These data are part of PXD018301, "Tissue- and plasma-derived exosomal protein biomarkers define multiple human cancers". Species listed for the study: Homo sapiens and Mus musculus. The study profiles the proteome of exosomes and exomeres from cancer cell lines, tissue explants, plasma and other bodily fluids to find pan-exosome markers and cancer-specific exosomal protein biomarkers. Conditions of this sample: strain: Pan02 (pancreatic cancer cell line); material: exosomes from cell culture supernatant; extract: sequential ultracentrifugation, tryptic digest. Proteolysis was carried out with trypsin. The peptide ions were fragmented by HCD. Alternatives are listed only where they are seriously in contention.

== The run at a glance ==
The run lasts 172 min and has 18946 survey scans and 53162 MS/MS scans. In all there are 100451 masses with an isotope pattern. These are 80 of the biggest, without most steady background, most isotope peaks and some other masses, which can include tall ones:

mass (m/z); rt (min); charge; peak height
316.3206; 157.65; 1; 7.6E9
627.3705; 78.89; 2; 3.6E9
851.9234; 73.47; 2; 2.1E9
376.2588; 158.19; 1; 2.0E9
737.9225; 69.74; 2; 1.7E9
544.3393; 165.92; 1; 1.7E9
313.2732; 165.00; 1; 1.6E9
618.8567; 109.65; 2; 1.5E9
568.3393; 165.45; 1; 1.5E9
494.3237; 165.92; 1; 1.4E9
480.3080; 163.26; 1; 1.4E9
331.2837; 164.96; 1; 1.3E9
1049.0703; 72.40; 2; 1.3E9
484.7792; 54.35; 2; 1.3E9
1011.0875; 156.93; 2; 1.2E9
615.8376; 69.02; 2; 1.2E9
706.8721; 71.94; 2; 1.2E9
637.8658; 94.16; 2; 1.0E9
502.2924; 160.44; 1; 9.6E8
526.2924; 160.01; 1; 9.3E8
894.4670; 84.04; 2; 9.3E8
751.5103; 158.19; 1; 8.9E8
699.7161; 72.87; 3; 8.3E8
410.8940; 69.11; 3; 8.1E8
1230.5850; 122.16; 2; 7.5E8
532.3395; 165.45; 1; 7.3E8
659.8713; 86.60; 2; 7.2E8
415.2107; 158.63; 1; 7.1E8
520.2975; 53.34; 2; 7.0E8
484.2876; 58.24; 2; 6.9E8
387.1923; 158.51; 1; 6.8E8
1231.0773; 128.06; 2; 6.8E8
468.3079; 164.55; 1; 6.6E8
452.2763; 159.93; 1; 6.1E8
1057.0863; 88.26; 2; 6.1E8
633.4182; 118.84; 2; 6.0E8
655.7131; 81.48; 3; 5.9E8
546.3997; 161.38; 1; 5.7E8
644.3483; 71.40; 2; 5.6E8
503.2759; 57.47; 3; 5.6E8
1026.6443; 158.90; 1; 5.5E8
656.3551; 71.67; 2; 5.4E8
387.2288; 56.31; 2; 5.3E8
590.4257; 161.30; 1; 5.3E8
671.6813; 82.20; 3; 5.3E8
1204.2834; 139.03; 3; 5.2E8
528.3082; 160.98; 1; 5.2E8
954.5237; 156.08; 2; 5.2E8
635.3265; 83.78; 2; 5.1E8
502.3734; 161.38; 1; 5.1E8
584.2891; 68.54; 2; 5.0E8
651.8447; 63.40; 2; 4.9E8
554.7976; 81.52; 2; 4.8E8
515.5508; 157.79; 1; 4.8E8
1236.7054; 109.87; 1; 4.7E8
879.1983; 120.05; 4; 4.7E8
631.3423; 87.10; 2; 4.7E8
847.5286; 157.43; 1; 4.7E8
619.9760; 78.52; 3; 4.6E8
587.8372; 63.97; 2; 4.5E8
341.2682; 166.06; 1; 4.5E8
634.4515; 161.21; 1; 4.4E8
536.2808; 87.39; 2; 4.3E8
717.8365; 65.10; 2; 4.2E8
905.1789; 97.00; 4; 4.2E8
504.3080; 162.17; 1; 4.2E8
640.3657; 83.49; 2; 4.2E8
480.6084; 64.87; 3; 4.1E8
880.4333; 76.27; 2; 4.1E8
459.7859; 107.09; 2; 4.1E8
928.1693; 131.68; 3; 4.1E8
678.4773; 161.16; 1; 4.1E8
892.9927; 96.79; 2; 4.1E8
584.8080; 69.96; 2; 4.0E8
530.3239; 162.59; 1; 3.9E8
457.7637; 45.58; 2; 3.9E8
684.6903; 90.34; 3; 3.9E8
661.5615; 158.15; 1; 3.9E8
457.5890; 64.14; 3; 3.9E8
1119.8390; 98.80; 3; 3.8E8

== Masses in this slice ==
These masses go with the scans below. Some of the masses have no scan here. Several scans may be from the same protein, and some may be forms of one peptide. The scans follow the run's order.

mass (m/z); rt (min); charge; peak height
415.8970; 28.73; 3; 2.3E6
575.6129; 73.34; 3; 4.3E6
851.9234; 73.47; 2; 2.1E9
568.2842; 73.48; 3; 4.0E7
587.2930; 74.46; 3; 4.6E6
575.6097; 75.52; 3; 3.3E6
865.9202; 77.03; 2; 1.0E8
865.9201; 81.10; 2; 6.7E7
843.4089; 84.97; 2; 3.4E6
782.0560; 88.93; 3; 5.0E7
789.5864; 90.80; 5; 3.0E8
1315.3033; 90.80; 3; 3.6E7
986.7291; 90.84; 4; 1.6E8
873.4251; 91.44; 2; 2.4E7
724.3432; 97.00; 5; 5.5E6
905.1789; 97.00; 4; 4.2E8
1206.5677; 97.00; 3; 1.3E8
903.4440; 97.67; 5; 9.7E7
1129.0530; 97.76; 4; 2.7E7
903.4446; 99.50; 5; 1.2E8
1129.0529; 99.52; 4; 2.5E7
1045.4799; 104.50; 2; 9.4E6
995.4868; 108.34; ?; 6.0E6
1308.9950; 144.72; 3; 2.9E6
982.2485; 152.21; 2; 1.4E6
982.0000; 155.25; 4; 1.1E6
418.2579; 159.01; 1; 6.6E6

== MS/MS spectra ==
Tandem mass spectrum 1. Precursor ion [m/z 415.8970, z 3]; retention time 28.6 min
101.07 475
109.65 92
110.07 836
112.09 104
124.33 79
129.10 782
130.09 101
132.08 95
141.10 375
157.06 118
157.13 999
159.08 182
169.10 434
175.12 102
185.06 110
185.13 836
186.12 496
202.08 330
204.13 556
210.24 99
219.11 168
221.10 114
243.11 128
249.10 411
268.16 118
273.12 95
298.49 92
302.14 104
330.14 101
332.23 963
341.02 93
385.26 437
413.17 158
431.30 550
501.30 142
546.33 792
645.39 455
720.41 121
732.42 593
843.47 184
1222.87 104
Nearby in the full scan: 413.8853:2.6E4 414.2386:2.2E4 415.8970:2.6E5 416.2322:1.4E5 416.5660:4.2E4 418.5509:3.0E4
Identified fragments: imm. Q (101.07), a2 (157.13), internal-AS (159.08), b2 (185.13), y1-H2O (186.12), internal-SN (202.08), y1 (204.13), internal-NQ (243.11), internal-ASN (273.12), internal-SNQ (330.14), y2 (332.23), y3 (431.30), y4 (546.33), y5 (645.39), y6 (732.42)
Best hit: IASNQSVDVKK[Carbamidomethyl] (50%); alternatively IASNQSVDVK[Carbamidomethyl]K (25%)
Source protein: Gag-Pol polyprotein (A0A240FAT1), if the peptide is right

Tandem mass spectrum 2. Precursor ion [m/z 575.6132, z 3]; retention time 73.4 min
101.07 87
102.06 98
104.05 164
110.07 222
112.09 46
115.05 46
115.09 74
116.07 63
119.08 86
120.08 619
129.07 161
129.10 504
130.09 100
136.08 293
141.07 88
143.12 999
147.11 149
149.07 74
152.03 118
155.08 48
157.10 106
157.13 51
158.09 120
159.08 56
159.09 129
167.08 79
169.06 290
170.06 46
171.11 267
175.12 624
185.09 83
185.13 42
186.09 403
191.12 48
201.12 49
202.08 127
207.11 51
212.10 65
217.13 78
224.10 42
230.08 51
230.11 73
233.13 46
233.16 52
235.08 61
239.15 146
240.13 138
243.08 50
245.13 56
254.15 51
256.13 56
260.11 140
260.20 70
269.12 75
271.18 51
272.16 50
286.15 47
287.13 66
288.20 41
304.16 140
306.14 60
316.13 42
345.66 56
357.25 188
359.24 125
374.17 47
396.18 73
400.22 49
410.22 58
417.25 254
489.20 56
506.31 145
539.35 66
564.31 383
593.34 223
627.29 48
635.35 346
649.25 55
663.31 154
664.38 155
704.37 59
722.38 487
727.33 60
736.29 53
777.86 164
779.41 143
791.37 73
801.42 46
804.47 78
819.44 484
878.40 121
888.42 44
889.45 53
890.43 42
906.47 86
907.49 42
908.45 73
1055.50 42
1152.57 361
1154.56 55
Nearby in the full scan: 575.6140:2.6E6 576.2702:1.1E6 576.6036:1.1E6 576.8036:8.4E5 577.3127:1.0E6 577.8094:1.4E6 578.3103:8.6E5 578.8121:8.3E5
Identified fragments: imm. Q (101.07), imm. E (102.06), imm. R-NH3 (112.09), imm. F (120.08), internal-SA-H2O (141.07), a2 (143.12), internal-GP (155.08), internal-SP-CO (157.10), y1-NH3 (158.09), internal-SA (159.08), internal-SP-H2O (167.08), b2 (171.11), y1 (175.12), internal-SP (185.09), internal-QG (186.09), internal-PN (212.10), internal-TQ (230.11), b3-H2O (254.15), internal-PSA (256.13), internal-GPN (269.12), b3 (272.16), y2-H2O (286.15), y2-NH3 (287.13), y2 (304.16), internal-SAF (306.14), b4 (400.22), y7²⁺ (410.22), y3 (417.25), y4 (564.31), y5 (635.35), y12²⁺ (663.31), y6-H2O (704.37), y6 (722.38), y13²⁺ (727.33), y14²⁺ (777.86), y7-H2O (801.42), y7 (819.44), y8 (906.47)
Best hit: GITQGPNESPSAFLER, carrying a sodium ion in place of a proton (+21.982 Da) at an undetermined site (90%)
Source protein: a variant or close relative of Gag-Pol polyprotein (A0A240FAT1)

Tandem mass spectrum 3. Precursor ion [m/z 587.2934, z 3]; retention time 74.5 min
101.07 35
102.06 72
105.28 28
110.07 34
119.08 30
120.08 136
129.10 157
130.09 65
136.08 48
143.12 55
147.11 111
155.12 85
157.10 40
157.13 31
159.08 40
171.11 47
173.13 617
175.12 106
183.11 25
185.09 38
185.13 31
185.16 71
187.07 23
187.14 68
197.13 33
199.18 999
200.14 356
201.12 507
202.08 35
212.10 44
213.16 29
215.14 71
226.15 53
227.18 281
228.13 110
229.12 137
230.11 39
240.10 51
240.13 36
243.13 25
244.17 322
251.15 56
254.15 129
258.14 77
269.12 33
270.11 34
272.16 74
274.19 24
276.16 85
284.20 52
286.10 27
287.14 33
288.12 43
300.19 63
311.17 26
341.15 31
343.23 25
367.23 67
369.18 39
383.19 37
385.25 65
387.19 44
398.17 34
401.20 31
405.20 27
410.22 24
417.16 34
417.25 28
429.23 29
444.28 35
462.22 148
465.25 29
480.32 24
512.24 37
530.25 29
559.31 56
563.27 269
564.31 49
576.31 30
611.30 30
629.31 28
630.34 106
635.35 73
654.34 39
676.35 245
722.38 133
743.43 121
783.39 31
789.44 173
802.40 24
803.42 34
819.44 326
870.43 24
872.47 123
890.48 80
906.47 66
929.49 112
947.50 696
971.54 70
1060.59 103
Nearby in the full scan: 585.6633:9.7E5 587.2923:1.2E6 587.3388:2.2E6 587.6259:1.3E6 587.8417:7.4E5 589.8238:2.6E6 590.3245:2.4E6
Identified fragments: imm. Q (101.07), imm. E (102.06), imm. F (120.08), a2 (143.12), b2 (171.11), y1 (175.12), a3 (244.17), b3-H2O (254.15), b3 (272.16), y2-NH3 (287.14), b4-NH3 (383.19), y7²⁺ (410.22), y3 (417.25), y4 (564.31), y5 (635.35), y6 (722.38), y7-NH3 (802.40), y7 (819.44), y8 (906.47)
Best hit: GITQGPNE[Carbamidomethyl]SPSAFLER (50%)
Source protein: a variant or close relative of Gag-Pol polyprotein (A0A240FAT1), if the peptide is right

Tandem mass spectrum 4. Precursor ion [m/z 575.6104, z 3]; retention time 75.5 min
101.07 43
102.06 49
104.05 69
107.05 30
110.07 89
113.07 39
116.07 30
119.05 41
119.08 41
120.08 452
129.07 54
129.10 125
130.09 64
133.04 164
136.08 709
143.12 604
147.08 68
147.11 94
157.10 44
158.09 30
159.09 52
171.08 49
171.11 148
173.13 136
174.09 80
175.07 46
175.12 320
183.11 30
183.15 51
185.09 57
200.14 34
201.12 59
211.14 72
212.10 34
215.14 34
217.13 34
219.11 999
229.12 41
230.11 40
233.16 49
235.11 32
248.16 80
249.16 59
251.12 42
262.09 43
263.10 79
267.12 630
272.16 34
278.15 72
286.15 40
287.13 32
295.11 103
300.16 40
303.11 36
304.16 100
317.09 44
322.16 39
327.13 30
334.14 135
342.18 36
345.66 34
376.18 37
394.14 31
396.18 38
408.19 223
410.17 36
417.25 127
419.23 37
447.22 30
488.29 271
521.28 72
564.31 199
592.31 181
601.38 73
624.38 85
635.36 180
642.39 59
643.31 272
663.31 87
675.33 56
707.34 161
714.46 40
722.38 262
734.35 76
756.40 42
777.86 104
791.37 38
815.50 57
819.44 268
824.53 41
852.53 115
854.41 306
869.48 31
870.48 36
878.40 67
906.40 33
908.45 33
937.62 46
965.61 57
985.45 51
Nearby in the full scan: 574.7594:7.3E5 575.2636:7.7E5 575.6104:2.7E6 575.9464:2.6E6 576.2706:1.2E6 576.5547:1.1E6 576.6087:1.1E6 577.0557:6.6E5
Same precursor as scan 2, but 2 min later. Recurring here: that scan's y2, y3, y4, y5, y6, y7, y12²⁺ and y14²⁺.
Identified fragments: imm. Q (101.07), imm. E (102.06), imm. F (120.08), a2 (143.12), y1-NH3 (158.09), b2 (171.11), y1 (175.12), b3 (272.16), y2-H2O (286.15), y2-NH3 (287.13), y2 (304.16), y3 (417.25), internal-SAFL (419.23), y4 (564.31), y5 (635.36), y12²⁺ (663.31), y6 (722.38), y14²⁺ (777.86), y7 (819.44), a9 (878.40), b9 (906.40), b10-H2O (985.45)
Best hit: GITQGPNESPSAFLER plus a sodium ion in place of a proton (+21.982 Da), site not determined (90%)
Source protein: a variant or close relative of Gag-Pol polyprotein (A0A240FAT1)

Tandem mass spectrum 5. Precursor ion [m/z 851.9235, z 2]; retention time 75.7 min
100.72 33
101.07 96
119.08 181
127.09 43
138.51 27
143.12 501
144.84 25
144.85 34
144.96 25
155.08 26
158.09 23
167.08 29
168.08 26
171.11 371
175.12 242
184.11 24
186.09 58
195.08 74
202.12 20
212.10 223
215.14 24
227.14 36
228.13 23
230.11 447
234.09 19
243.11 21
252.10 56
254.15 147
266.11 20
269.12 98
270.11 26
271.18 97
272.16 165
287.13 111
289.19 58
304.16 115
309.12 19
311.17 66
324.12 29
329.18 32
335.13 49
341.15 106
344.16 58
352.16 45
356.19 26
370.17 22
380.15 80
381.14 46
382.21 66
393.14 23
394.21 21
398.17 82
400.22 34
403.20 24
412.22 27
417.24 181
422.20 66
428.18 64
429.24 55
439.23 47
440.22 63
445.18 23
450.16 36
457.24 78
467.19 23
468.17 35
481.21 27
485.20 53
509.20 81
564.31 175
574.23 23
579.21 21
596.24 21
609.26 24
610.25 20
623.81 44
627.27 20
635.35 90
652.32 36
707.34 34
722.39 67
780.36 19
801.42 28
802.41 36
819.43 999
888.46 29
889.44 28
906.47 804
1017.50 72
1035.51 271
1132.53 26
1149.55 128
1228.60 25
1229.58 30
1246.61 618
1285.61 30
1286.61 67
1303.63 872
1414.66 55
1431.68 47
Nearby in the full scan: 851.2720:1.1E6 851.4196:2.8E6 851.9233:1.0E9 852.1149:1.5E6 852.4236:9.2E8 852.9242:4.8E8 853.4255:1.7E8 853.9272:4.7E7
Compared with scan 4, the neutral mass is about 21.98 Da lighter. The peaks in common include that scan's b3, y1, y2, y3, y4, y5, y6 and y7. Moved by the same mass, divided by the ion's charge: scan 4's y12²⁺ to 652.32.
Identified fragments: imm. Q (101.07), internal-GP-CO (127.09), a2 (143.12), internal-GP (155.08), y1-NH3 (158.09), b2 (171.11), y1 (175.12), internal-PN-CO (184.11), internal-QG (186.09), internal-TQ-CO (202.12), internal-PN (212.10), internal-IT (215.14), internal-TQ (230.11), b3-H2O (254.15), internal-GPN (269.12), b3 (272.16), y2-NH3 (287.13), y2 (304.16), internal-PNE (341.15), b4-H2O (382.21), internal-GPNE (398.17), b4 (400.22), internal-PSAF (403.20), y3 (417.24), internal-PNES (428.18), a5 (429.24), b5-H2O (439.23), b5-NH3 (440.22), b5 (457.24), y4 (564.31), y11²⁺ (623.81), y5 (635.35), y12²⁺ (652.32), y13-H2O²⁺ (707.34), y6 (722.39), y7-H2O (801.42), y7-NH3 (802.41), y7 (819.43), y8-H2O (888.46), y8-NH3 (889.44), y8 (906.47), y9-H2O (1017.50), y9 (1035.51), y10-NH3 (1132.53), y10 (1149.55), y11-H2O (1228.60), y11-NH3 (1229.58), y11 (1246.61), y12-H2O (1285.61), y12 (1303.63), y13-NH3 (1414.66), y13 (1431.68)
Best hit: GITQGPNESPSAFLER (99%)
Source protein: a variant or close relative of Gag-Pol polyprotein (A0A240FAT1)

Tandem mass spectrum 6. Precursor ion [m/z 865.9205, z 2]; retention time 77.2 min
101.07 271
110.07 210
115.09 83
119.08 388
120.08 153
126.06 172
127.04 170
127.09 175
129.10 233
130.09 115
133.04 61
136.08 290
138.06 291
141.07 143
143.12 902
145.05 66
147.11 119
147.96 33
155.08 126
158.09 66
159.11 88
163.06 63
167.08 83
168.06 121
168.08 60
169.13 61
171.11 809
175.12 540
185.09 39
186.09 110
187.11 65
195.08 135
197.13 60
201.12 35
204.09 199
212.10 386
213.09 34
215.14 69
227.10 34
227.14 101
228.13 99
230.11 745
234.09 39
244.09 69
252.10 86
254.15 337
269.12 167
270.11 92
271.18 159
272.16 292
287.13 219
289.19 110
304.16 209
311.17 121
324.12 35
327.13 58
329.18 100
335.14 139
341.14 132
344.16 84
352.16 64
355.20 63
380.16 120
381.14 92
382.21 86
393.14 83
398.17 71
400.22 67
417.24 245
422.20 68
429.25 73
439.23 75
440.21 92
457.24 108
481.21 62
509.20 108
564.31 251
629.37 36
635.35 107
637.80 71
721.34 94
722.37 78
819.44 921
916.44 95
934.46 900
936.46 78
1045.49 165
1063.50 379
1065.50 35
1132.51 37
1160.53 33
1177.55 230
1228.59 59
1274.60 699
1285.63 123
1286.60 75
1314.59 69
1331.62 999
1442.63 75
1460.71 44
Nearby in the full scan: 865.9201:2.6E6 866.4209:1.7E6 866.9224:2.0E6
Against scan 5, the neutral mass is about 27.99 Da heavier. Shared peaks include scan 5's b4, b5, y1, y2, y3, y4, y5 and y7. Moved by the same mass, divided by the ion's charge: scan 5's y8 to 934.46, y9 to 1063.50, y10 to 1177.55, y11 to 1274.60, y11²⁺ to 637.80.
Identified fragments: imm. Q (101.07), imm. F (120.08), internal-GP-CO (127.09), a2 (143.12), internal-GP (155.08), y1-NH3 (158.09), internal-PS-H2O (167.08), b2 (171.11), y1 (175.12), internal-PS (185.09), internal-QG (186.09), internal-S[Formyl]P-H2O (195.08), internal-IT-H2O (197.13), internal-PN (212.10), internal-S[Formyl]P (213.09), internal-IT (215.14), internal-TQ (230.11), internal-NE (244.09), b3-H2O (254.15), internal-GPN (269.12), b3 (272.16), y2-NH3 (287.13), y2 (304.16), internal-PNE (341.14), b4-H2O (382.21), internal-GPNE (398.17), b4 (400.22), y3 (417.24), a5 (429.25), b5-H2O (439.23), b5-NH3 (440.21), b5 (457.24), y4 (564.31), y5 (635.35), y11²⁺ (637.80), y13-H2O²⁺ (721.34), y7 (819.44), y8 (934.46), y9-H2O (1045.49), y9 (1063.50), y10-NH3 (1160.53), y10 (1177.55), y11 (1274.60), a13 (1286.60), b13 (1314.59), y12 (1331.62)
Best hit: GITQGPNES[Formyl]PSAFLER (90%)
Source protein: a variant or close relative of Gag-Pol polyprotein (A0A240FAT1)

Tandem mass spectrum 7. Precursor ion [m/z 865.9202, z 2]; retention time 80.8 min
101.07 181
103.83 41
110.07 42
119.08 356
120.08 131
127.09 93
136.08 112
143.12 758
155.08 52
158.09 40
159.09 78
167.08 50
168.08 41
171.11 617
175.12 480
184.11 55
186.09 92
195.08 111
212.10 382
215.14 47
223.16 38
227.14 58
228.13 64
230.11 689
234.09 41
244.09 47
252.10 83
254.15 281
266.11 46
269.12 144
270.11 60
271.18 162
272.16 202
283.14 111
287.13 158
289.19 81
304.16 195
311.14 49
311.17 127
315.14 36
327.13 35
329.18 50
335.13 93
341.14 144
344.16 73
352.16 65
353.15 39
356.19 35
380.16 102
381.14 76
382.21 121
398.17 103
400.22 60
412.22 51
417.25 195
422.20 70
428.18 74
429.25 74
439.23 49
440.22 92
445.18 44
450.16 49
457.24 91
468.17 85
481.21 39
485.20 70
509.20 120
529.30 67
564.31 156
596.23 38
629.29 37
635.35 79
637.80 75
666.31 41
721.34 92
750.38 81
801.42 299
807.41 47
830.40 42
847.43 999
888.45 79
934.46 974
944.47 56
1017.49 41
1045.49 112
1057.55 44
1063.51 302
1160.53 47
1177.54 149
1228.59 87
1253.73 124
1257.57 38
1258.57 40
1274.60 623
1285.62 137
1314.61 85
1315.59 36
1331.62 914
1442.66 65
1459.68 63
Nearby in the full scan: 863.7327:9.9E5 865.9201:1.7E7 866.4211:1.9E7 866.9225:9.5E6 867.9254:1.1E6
The same precursor as scan 6, but 4 min later. A modification may sit on another residue here, which would move the fragments between the two sites. The peaks in common include that scan's y4, y5, y8, y9, y10, y11, y11²⁺ and y12.
Identified fragments: imm. Q (101.07), imm. F (120.08), internal-GP-CO (127.09), a2 (143.12), internal-GP (155.08), y1-NH3 (158.09), b2 (171.11), y1 (175.12), internal-PN-CO (184.11), internal-QG (186.09), internal-PN (212.10), internal-IT (215.14), internal-TQ (230.11), internal-NE (244.09), b3-H2O (254.15), internal-GPN (269.12), b3 (272.16), y2-NH3 (287.13), y2 (304.16), internal-PNE (341.14), b4-H2O (382.21), internal-GPNE (398.17), b4 (400.22), y3 (417.25), internal-PNES (428.18), a5 (429.25), b5-H2O (439.23), b5-NH3 (440.22), b5 (457.24), y4 (564.31), y11-NH3²⁺ (629.29), y5 (635.35), y11²⁺ (637.80), y12²⁺ (666.31), y13-H2O²⁺ (721.34), y6 (750.38), y7-NH3 (830.40), y7 (847.43), y8 (934.46), y9-H2O (1045.49), y9 (1063.51), y10-NH3 (1160.53), y10 (1177.54), y11-NH3 (1257.57), y11 (1274.60), b13 (1314.61), y12 (1331.62), y13-NH3 (1442.66), y13 (1459.68)
Best hit: GITQGPNESPS[Formyl]AFLER (90%)
Source protein: a variant or close relative of Gag-Pol polyprotein (A0A240FAT1)

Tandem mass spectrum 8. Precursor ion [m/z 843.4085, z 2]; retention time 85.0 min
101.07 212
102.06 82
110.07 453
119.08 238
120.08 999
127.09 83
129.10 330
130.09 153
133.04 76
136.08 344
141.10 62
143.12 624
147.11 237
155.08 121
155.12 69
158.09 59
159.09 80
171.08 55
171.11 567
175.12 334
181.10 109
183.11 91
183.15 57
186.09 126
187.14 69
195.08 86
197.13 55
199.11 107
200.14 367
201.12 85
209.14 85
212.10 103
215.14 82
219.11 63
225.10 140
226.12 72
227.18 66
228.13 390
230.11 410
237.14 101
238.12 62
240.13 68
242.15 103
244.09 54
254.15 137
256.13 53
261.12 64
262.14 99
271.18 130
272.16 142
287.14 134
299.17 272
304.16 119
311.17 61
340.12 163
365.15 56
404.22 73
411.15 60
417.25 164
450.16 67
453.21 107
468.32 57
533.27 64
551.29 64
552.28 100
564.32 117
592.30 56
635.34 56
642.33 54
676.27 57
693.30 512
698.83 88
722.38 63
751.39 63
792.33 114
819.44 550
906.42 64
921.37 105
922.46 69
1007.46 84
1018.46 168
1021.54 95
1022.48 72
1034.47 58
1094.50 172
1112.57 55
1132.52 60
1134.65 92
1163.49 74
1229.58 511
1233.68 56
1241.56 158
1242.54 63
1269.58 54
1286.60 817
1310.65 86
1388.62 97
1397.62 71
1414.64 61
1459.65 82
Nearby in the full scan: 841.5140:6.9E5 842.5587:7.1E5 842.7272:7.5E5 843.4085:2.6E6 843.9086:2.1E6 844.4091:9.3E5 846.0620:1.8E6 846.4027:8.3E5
Against scan 5, this peptide measures about 17.03 Da lighter. Shared peaks include that scan's b2, b3, y1, y2, y3, y4, y6 and y7. Shifted by that mass: that scan's y10 to 1132.52, y11 to 1229.58, y12 to 1286.60.
Identified fragments: imm. Q (101.07), imm. E (102.06), imm. F (120.08), a2 (143.12), y1-NH3 (158.09), b2 (171.11), y1 (175.12), internal-PSA-H2O (238.12), b3-H2O (254.15), internal-PSA (256.13), b3 (272.16), y2-NH3 (287.14), y2 (304.16), internal-PN[Ammonia-loss]ES (411.15), y3 (417.25), y4 (564.32), y13-H2O²⁺ (698.83), y6 (722.38), y7 (819.44), y10 (1132.52), y11 (1229.58), b13 (1269.58), y12 (1286.60)
Best hit: GITQGPN[Ammonia-loss]ESPSAFLER (70%)
Source protein: a variant or close relative of Gag-Pol polyprotein (A0A240FAT1), if the peptide is right

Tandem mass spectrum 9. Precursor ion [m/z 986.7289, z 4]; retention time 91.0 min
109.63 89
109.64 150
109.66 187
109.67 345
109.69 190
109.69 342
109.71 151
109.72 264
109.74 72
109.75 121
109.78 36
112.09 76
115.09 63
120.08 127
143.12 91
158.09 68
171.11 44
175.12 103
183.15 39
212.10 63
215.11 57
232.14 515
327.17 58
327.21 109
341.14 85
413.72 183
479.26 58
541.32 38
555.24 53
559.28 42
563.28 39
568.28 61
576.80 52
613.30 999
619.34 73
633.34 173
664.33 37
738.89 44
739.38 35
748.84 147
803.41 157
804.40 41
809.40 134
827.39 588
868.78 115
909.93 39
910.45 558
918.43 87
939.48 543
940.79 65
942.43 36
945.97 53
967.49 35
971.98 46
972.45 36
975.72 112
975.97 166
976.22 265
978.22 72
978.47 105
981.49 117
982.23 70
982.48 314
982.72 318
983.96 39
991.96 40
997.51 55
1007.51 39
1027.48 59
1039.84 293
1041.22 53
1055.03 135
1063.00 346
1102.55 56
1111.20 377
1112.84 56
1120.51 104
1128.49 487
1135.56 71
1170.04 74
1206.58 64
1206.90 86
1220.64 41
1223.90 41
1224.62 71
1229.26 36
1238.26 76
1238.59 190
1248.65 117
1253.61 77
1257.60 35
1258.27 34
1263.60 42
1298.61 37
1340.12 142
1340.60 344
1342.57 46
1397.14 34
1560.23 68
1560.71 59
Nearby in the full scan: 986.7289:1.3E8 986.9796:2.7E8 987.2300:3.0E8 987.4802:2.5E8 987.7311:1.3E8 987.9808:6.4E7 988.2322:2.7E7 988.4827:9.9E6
Identified fragments: imm. R-NH3 (112.09), imm. F (120.08), a2 (143.12), y1-NH3 (158.09), b2 (171.11), y1 (175.12), internal-PN (212.10), y2-NH3 (215.11), y2 (232.14), internal-PTQ (327.17), b3 (327.21), internal-PNE (341.14), b8²⁺ (413.72), internal-PNEVN[Deamidated] (555.24), y5 (563.28), b11-NH3²⁺ (568.28), b11²⁺ (576.80), b6 (613.30), b12²⁺ (633.34), y6 (664.33), b14²⁺ (738.89), y12²⁺ (748.84), b15²⁺ (803.41), b8-NH3 (809.40), y7 (827.39), b24³⁺ (868.78), b17²⁺ (910.45), y15²⁺ (918.43), b26³⁺ (939.48), b18²⁺ (945.97), b19²⁺ (981.49), precursor-H2O⁴⁺ (982.23), precursor-NH3⁴⁺ (982.48), precursor-NH3⁴⁺ iso1 (982.72), y16²⁺ (991.96), y17²⁺ (1027.48), b28³⁺ (1039.84), b20²⁺ (1055.03), y18²⁺ (1063.00), y29³⁺ (1111.20), y19²⁺ (1120.51), y9 (1128.49), b11-NH3 (1135.56), y20²⁺ (1170.04), b23²⁺ (1224.62), b33³⁺ (1238.26), b33³⁺ iso1 (1238.59), b12-NH3 (1248.65), y23²⁺ (1340.12)
Best hit: AVRGNDGRPTQLPNEVN[Deamidated]AAFPLERPDWDYTTTEGR (99%)
Source protein: a variant or close relative of Gag-Pol polyprotein (A0A240FAT1)

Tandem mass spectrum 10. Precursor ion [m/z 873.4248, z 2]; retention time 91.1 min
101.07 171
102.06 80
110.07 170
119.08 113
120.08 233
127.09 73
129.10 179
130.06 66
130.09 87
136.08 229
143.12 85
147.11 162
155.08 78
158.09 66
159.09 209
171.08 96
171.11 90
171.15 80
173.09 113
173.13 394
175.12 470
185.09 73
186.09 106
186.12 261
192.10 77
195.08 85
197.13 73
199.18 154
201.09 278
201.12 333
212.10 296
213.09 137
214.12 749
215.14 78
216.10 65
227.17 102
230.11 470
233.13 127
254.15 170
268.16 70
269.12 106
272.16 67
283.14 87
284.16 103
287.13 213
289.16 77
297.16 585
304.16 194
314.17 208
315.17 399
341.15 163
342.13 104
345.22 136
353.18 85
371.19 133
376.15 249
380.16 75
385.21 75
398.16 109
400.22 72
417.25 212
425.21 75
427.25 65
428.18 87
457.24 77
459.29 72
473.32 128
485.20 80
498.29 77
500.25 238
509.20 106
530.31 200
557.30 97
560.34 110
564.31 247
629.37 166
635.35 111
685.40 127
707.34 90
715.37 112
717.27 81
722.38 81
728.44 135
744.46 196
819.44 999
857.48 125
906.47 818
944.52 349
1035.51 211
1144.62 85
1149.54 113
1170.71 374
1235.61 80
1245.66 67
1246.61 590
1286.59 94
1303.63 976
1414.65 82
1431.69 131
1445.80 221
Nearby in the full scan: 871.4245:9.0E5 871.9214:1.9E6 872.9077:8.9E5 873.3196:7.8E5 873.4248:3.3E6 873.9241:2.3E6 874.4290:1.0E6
Compared with scan 5, this peptide measures about 43.00 Da heavier. Recurring here: scan 5's y5, y6, y7, y8, y9, y11, y12 and y13. Shifted by that mass: scan 5's b2 to 214.12, b3 to 315.17, b5 to 500.25.
Identified fragments: imm. Q (101.07), imm. E (102.06), imm. F (120.08), internal-GP-CO (127.09), internal-GP (155.08), y1-NH3 (158.09), y1 (175.12), internal-SP (185.09), internal-QG (186.09), a2 (186.12), internal-IT-H2O (197.13), internal-PN (212.10), b2 (214.12), internal-IT (215.14), internal-TQ (230.11), internal-GPN (269.12), internal-QGP (283.14), y2-NH3 (287.13), b3-H2O (297.16), y2 (304.16), b3 (315.17), internal-PNE (341.15), y3-NH3 (400.22), y3 (417.25), b4-H2O (425.21), internal-PNES (428.18), b5 (500.25), y4 (564.31), y5 (635.35), y13-H2O²⁺ (707.34), y6 (722.38), y7 (819.44), y8 (906.47), y9 (1035.51), y11 (1246.61), y12-NH3 (1286.59), y12 (1303.63), y13-NH3 (1414.65), y13 (1431.69)
Best hit: [Carbamyl]-GITQGPNESPSAFLER (90%)
Source protein: a variant or close relative of Gag-Pol polyprotein (A0A240FAT1)

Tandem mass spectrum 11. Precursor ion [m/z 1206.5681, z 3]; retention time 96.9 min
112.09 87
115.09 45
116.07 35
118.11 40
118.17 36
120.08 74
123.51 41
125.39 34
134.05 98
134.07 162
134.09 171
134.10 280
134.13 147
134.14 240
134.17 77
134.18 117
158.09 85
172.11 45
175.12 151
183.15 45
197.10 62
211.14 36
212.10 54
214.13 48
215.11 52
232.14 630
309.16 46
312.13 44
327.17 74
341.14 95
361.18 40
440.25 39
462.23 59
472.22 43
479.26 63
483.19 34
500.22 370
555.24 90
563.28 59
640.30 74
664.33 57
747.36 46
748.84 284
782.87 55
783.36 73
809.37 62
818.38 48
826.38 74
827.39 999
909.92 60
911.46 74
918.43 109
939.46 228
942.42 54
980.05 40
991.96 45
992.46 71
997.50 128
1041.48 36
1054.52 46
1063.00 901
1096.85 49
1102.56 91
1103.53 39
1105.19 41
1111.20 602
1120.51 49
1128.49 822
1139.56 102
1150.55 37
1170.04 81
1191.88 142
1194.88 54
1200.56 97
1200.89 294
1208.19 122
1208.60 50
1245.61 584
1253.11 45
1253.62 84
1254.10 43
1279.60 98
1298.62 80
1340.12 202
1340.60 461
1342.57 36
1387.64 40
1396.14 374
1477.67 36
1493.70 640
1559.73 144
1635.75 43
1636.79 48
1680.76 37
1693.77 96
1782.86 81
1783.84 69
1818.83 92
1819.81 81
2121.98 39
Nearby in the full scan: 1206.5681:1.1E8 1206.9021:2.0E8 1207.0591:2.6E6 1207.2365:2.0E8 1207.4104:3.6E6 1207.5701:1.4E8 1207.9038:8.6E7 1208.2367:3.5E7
Relative to scan 9, the neutral mass is about 326.20 Da lighter. Shared peaks include that scan's y12²⁺, y15²⁺, y16²⁺, y18²⁺, y19²⁺, y20²⁺, y23²⁺ and y29³⁺. Moved by the same mass, divided by the ion's charge: scan 9's b15²⁺ to 640.30 (b12²⁺ here), b17²⁺ to 747.36 (b14²⁺ here), b18²⁺ to 782.87 (b15²⁺ here), b19²⁺ to 818.38 (b16²⁺ here).
Identified fragments: imm. R-NH3 (112.09), imm. F (120.08), y1-NH3 (158.09), y1 (175.12), internal-LP-CO (183.15), internal-LP (211.14), internal-PN (212.10), y2-H2O (214.13), y2-NH3 (215.11), y2 (232.14), internal-PTQ-H2O (309.16), internal-PTQ (327.17), b7-NH3²⁺ (341.14), y3 (361.18), internal-PTQL (440.25), y4 (462.23), a5 (472.22), b5-NH3 (483.19), b5 (500.22), internal-PNEVN[Deamidated] (555.24), y5 (563.28), b12²⁺ (640.30), y6 (664.33), b14²⁺ (747.36), y12²⁺ (748.84), b15²⁺ (782.87), b16²⁺ (818.38), b8 (826.38), y7 (827.39), y15-NH3²⁺ (909.92), a9 (911.46), y15²⁺ (918.43), b9 (939.46), y8 (942.42), y16²⁺ (991.96), y16²⁺ iso1 (992.46), y18²⁺ (1063.00), y29³⁺ (1111.20), y19²⁺ (1120.51), y9 (1128.49), b21²⁺ (1139.56), b11 (1150.55), y20²⁺ (1170.04), precursor-H2O³⁺ (1200.56), precursor-NH3³⁺ (1200.89), b23²⁺ (1245.61), b12 (1279.60), y23²⁺ (1340.12), b25-NH3²⁺ (1387.64), b25²⁺ (1396.14), b26²⁺ (1477.67), b14 (1493.70), y27²⁺ (1559.73), b16 (1635.75), b30²⁺ (1693.77), b17 (1782.86), y15-NH3 (1818.83)
Best hit: GNDGRPTQLPNEVN[Deamidated]AAFPLERPDWDYTTTEGR (99%)
Source protein: a variant or close relative of Gag-Pol polyprotein (A0A240FAT1)

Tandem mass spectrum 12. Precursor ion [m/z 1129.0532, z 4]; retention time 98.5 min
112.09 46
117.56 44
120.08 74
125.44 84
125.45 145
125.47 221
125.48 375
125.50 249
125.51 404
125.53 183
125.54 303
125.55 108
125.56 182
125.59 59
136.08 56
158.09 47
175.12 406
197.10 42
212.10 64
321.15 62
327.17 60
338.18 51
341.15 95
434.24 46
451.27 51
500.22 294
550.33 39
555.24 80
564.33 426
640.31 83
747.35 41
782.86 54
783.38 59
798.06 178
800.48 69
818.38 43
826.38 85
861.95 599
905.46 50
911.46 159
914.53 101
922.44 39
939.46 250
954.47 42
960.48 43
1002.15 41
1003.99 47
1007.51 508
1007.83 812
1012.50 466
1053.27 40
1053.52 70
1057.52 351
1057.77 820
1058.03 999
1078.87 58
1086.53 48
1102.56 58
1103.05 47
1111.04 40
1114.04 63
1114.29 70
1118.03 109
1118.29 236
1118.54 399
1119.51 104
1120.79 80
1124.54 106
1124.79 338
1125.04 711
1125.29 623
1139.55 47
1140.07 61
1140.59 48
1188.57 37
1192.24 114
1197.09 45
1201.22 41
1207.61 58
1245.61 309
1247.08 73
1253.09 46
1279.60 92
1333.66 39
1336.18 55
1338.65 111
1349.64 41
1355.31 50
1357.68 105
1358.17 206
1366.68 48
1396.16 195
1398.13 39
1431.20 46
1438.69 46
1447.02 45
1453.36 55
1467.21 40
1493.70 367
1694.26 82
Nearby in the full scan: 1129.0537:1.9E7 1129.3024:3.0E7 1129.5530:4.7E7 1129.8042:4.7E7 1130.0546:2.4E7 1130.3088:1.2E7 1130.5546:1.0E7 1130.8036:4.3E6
Relative to scan 11, the neutral mass is about 895.50 Da heavier. Recurring here: scan 11's b14, b14²⁺, b15²⁺, b16²⁺, b21²⁺, b23²⁺, b25²⁺ and y1.
Identified fragments: imm. R-NH3 (112.09), imm. F (120.08), imm. Y (136.08), y1-NH3 (158.09), y1 (175.12), internal-PN (212.10), y2-NH3 (321.15), internal-PTQ (327.17), y2 (338.18), b7-NH3²⁺ (341.15), y3-NH3 (434.24), y3 (451.27), b5 (500.22), y4 (550.33), internal-PNEVN[Deamidated] (555.24), y9²⁺ (564.33), b12²⁺ (640.31), b14²⁺ (747.35), b15²⁺ (782.86), y19³⁺ (798.06), y6 (800.48), b16²⁺ (818.38), b8 (826.38), y14²⁺ (861.95), a9 (911.46), y7 (914.53), b9-NH3 (922.44), b9 (939.46), y16-NH3²⁺ (1003.99), y25³⁺ (1007.51), y16²⁺ (1012.50), y36⁴⁺ (1057.52), y36⁴⁺ iso1 (1057.77), y36⁴⁺ iso2 (1058.03), y27³⁺ (1078.87), y18²⁺ (1118.54), precursor-H2O⁴⁺ (1124.54), precursor-NH3⁴⁺ (1124.79), precursor-NH3⁴⁺ iso1 (1125.04), precursor-NH3⁴⁺ iso2 (1125.29), b21²⁺ (1139.55), y30³⁺ (1192.24), b23²⁺ (1245.61), b12 (1279.60), b24²⁺ (1338.65), y22-NH3²⁺ (1357.68), y22-NH3²⁺ iso1 (1358.17), b25²⁺ (1396.16), y23-NH3²⁺ (1431.20), b38³⁺ (1447.02), b14 (1493.70)
Best hit: GNDGRPTQLPNEVN[Deamidated]AAFPLERPDWDYTTTEGRNHLVLYR (95%)
Source protein: a variant or close relative of Gag-Pol polyprotein (A0A240FAT1)

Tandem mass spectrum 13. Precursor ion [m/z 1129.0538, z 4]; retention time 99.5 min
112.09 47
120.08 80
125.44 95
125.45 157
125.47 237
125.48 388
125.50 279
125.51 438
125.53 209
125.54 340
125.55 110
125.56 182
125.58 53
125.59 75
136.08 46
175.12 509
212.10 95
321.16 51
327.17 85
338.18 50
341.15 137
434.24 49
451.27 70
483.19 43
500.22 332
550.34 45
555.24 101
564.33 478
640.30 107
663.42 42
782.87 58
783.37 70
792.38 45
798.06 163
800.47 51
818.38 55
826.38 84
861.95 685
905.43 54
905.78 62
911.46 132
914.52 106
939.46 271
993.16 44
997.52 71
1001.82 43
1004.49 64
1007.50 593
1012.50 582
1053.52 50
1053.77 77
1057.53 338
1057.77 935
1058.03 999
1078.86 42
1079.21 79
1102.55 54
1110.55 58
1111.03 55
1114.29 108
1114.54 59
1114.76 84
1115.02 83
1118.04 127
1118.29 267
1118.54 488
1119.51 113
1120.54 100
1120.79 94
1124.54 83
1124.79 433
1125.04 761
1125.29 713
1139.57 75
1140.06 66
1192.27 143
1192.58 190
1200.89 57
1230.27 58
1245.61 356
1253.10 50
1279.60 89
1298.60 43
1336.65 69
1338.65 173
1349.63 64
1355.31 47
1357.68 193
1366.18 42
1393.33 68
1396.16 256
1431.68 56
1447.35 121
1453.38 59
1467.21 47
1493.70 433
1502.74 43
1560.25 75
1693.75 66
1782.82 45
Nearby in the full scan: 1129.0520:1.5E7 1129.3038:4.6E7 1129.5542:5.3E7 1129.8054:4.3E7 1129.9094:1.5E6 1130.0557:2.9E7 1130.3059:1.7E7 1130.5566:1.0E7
Same precursor as scan 12. Recurring here: that scan's y9²⁺, y14²⁺, y16²⁺, y18²⁺, y19³⁺, y25³⁺, y27³⁺ and y36⁴⁺.
Identified fragments: imm. R-NH3 (112.09), imm. F (120.08), imm. Y (136.08), y1 (175.12), internal-PN (212.10), y2-NH3 (321.16), internal-PTQ (327.17), y2 (338.18), b7-NH3²⁺ (341.15), y3-NH3 (434.24), y3 (451.27), b5-NH3 (483.19), b5 (500.22), y4 (550.34), internal-PNEVN[Deamidated] (555.24), y9²⁺ (564.33), b12²⁺ (640.30), y5 (663.42), b15²⁺ (782.87), b15²⁺ iso1 (783.37), y19³⁺ (798.06), y6 (800.47), b16²⁺ (818.38), b8 (826.38), y14²⁺ (861.95), y7 (914.52), b9 (939.46), y25³⁺ (1007.50), y16²⁺ (1012.50), y36⁴⁺ (1057.53), y36⁴⁺ iso1 (1057.77), y36⁴⁺ iso2 (1058.03), y27³⁺ (1078.86), y18²⁺ (1118.54), precursor-H2O⁴⁺ (1124.54), precursor-NH3⁴⁺ (1124.79), precursor-NH3⁴⁺ iso1 (1125.04), precursor-NH3⁴⁺ iso2 (1125.29), b21²⁺ (1139.57), b23²⁺ (1245.61), b12 (1279.60), b24²⁺ (1338.65), y22-NH3²⁺ (1357.68), y22²⁺ (1366.18), b25²⁺ (1396.16), b14 (1493.70), b17 (1782.82)
Best hit: GNDGRPTQLPNEVN[Deamidated]AAFPLERPDWDYTTTEGRNHLVLYR (95%)
Source protein: a variant or close relative of Gag-Pol polyprotein (A0A240FAT1)

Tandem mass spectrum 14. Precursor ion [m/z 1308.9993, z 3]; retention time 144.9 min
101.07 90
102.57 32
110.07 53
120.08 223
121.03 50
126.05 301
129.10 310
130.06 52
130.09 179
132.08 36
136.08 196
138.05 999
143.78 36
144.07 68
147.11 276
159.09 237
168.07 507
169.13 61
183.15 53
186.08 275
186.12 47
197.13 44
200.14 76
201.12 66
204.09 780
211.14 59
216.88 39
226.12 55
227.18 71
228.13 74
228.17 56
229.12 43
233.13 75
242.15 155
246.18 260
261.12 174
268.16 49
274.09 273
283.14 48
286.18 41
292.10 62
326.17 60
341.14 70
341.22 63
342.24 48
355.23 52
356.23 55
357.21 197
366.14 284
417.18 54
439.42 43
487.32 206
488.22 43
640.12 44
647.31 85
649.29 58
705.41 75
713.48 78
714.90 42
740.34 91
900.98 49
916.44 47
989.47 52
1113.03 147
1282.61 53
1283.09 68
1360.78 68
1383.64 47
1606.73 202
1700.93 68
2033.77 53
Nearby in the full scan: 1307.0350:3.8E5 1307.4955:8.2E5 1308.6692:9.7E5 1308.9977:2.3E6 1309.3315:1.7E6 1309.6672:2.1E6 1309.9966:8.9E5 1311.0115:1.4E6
Identified fragments: imm. Q (101.07), imm. F (120.08), y1-H2O (129.10), y1-NH3 (130.09), y1 (147.11), imm. W (159.09), y2-H2O (228.17), y2 (246.18), internal-PQD (341.14), internal-LQV (341.22), internal-ILQ (355.23), y3-H2O (356.23), y3-NH3 (357.21), y4 (487.32), b10²⁺ (647.31), y6 (713.48), b11²⁺ (740.34), b7-NH3 (989.47), b21²⁺ (1282.61), y12 (1360.78), y15 (1700.93)
Best hit: RRWVTFC[Carbamidomethyl]SAEWPTFGVGWPQDGTFNLDIILQVK picked at isotope +1 (85%)
Source protein: Gag-Pol polyprotein (A0A240FAT1)

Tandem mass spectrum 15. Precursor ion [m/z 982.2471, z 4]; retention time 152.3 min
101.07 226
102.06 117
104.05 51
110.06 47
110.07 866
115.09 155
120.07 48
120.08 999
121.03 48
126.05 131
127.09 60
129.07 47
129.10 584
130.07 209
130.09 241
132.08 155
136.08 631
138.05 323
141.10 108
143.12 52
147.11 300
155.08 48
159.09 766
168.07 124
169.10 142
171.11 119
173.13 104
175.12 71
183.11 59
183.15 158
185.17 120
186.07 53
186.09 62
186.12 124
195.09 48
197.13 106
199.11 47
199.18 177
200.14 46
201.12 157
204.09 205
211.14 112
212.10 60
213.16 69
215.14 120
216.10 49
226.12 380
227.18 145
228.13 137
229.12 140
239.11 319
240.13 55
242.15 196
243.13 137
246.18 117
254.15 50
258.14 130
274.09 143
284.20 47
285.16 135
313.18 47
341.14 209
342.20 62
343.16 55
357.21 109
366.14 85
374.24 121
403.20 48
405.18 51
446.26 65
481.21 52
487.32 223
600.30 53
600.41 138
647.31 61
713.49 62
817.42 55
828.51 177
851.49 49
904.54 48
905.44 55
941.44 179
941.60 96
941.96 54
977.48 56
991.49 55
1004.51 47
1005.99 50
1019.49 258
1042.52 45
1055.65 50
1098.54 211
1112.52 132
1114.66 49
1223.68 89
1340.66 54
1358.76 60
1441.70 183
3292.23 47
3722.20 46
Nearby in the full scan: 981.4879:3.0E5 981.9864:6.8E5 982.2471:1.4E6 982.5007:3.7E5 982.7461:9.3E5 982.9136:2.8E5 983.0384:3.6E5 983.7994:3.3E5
Identified fragments: imm. Q (101.07), imm. E (102.06), imm. F (120.08), y1-H2O (129.10), y1-NH3 (130.09), y1 (147.11), imm. W (159.09), y2 (246.18), internal-PQD (341.14), internal-LDI (342.20), internal-NLD (343.16), y3-NH3 (357.21), y3 (374.24), internal-PTFG (403.20), y4 (487.32), y5 (600.41), b10²⁺ (647.31), y6 (713.49), y8 (941.60), b17²⁺ (1019.49), y9 (1055.65), b18²⁺ (1112.52)
Best hit: RRWVTFC[Carbamidomethyl]SAEWPTFGVGWPQDGTFNLDIILQVK picked at isotope +2 (85%)
Source protein: Gag-Pol polyprotein (A0A240FAT1)

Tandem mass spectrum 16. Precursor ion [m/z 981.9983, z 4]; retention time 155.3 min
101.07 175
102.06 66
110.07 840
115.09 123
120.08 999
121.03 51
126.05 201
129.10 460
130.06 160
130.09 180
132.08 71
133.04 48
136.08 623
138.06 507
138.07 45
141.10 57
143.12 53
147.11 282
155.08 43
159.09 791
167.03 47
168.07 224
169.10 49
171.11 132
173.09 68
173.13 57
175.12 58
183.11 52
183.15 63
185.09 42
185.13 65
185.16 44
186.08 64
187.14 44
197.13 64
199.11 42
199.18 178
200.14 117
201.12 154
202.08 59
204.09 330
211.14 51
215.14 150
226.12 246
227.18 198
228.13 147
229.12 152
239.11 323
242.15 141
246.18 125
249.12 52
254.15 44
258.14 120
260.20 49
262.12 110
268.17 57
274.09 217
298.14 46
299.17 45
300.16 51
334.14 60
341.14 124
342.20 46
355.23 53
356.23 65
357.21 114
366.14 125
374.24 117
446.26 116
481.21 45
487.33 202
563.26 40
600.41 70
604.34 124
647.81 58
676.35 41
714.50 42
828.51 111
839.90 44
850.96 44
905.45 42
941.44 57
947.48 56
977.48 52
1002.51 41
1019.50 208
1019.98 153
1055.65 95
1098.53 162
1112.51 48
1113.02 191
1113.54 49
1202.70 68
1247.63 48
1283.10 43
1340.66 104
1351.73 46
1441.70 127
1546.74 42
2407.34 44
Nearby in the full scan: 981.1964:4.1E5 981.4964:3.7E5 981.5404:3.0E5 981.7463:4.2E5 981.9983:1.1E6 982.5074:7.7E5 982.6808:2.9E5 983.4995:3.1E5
Identified fragments: imm. Q (101.07), imm. E (102.06), imm. F (120.08), y1-H2O (129.10), y1-NH3 (130.09), imm. C(cam) (133.04), y1 (147.11), imm. W (159.09), y2 (246.18), internal-PQD (341.14), internal-LDI (342.20), internal-ILQ (355.23), y3-H2O (356.23), y3-NH3 (357.21), y3 (374.24), y4 (487.33), y5 (600.41), y7 (828.51), y15²⁺ (850.96), b15²⁺ (941.44), precursor-NH3⁴⁺ (977.48), b17²⁺ (1019.50), y9 (1055.65), b18²⁺ (1112.51), b18²⁺ iso1 (1113.02), y10 (1202.70)
Best hit: RRWVTFC[Carbamidomethyl]SAEWPTFGVGWPQDGTFNLDIILQVK picked at isotope +1 (90%)
Source protein: Gag-Pol polyprotein (A0A240FAT1)

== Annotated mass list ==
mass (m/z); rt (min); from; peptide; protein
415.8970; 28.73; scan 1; IASNQSVDVKK[Carbamidomethyl] (only a guess); Gag-Pol polyprotein (A0A240FAT1), if the peptide is right
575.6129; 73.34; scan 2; GITQGPNESPSAFLER plus a sodium ion in place of a proton (+21.982 Da), site not determined; a variant or close relative of Gag-Pol polyprotein (A0A240FAT1)
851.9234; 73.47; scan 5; GITQGPNESPSAFLER; a variant or close relative of Gag-Pol polyprotein (A0A240FAT1)
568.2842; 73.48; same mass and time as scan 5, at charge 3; GITQGPNESPSAFLER; a variant or close relative of Gag-Pol polyprotein (A0A240FAT1)
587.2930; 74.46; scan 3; GITQGPNE[Carbamidomethyl]SPSAFLER (only a guess); a variant or close relative of Gag-Pol polyprotein (A0A240FAT1), if the peptide is right
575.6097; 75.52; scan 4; GITQGPNESPSAFLER with a sodium ion in place of a proton (+21.982 Da) (unlocalised); a variant or close relative of Gag-Pol polyprotein (A0A240FAT1)
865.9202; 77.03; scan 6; GITQGPNES[Formyl]PSAFLER; a variant or close relative of Gag-Pol polyprotein (A0A240FAT1)
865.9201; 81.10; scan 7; GITQGPNESPS[Formyl]AFLER; a variant or close relative of Gag-Pol polyprotein (A0A240FAT1)
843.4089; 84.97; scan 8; GITQGPN[Ammonia-loss]ESPSAFLER (uncertain); a variant or close relative of Gag-Pol polyprotein (A0A240FAT1), if the peptide is right
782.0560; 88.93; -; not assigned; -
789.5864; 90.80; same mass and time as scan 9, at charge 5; AVRGNDGRPTQLPNEVN[Deamidated]AAFPLERPDWDYTTTEGR; a variant or close relative of Gag-Pol polyprotein (A0A240FAT1)
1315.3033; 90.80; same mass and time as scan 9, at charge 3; AVRGNDGRPTQLPNEVN[Deamidated]AAFPLERPDWDYTTTEGR; a variant or close relative of Gag-Pol polyprotein (A0A240FAT1)
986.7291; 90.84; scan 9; AVRGNDGRPTQLPNEVN[Deamidated]AAFPLERPDWDYTTTEGR; a variant or close relative of Gag-Pol polyprotein (A0A240FAT1)
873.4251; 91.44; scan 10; [Carbamyl]-GITQGPNESPSAFLER; a variant or close relative of Gag-Pol polyprotein (A0A240FAT1)
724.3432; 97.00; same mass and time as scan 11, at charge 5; GNDGRPTQLPNEVN[Deamidated]AAFPLERPDWDYTTTEGR; a variant or close relative of Gag-Pol polyprotein (A0A240FAT1)
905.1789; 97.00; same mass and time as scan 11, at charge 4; GNDGRPTQLPNEVN[Deamidated]AAFPLERPDWDYTTTEGR; a variant or close relative of Gag-Pol polyprotein (A0A240FAT1)
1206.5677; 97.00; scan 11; GNDGRPTQLPNEVN[Deamidated]AAFPLERPDWDYTTTEGR; a variant or close relative of Gag-Pol polyprotein (A0A240FAT1)
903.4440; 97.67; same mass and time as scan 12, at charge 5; GNDGRPTQLPNEVN[Deamidated]AAFPLERPDWDYTTTEGRNHLVLYR; a variant or close relative of Gag-Pol polyprotein (A0A240FAT1)
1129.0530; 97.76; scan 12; GNDGRPTQLPNEVN[Deamidated]AAFPLERPDWDYTTTEGRNHLVLYR; a variant or close relative of Gag-Pol polyprotein (A0A240FAT1)
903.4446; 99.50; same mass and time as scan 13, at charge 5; GNDGRPTQLPNEVN[Deamidated]AAFPLERPDWDYTTTEGRNHLVLYR; a variant or close relative of Gag-Pol polyprotein (A0A240FAT1)
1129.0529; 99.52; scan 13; GNDGRPTQLPNEVN[Deamidated]AAFPLERPDWDYTTTEGRNHLVLYR; a variant or close relative of Gag-Pol polyprotein (A0A240FAT1)
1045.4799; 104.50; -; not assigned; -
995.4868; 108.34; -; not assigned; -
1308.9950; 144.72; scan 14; RRWVTFC[Carbamidomethyl]SAEWPTFGVGWPQDGTFNLDIILQVK picked at isotope +1; Gag-Pol polyprotein (A0A240FAT1)
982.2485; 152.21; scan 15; RRWVTFC[Carbamidomethyl]SAEWPTFGVGWPQDGTFNLDIILQVK picked at isotope +2; Gag-Pol polyprotein (A0A240FAT1)
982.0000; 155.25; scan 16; RRWVTFC[Carbamidomethyl]SAEWPTFGVGWPQDGTFNLDIILQVK picked at isotope +1; Gag-Pol polyprotein (A0A240FAT1)
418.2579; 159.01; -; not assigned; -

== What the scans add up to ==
- Scans 2, 4, 5, 6, 7, 9, 10, 11, 12, 13, 14, 15 and 16: 5 peptides of Gag-Pol polyprotein (A0A240FAT1) or of its close relatives. Scans 1, 3 and 8 may belong here too.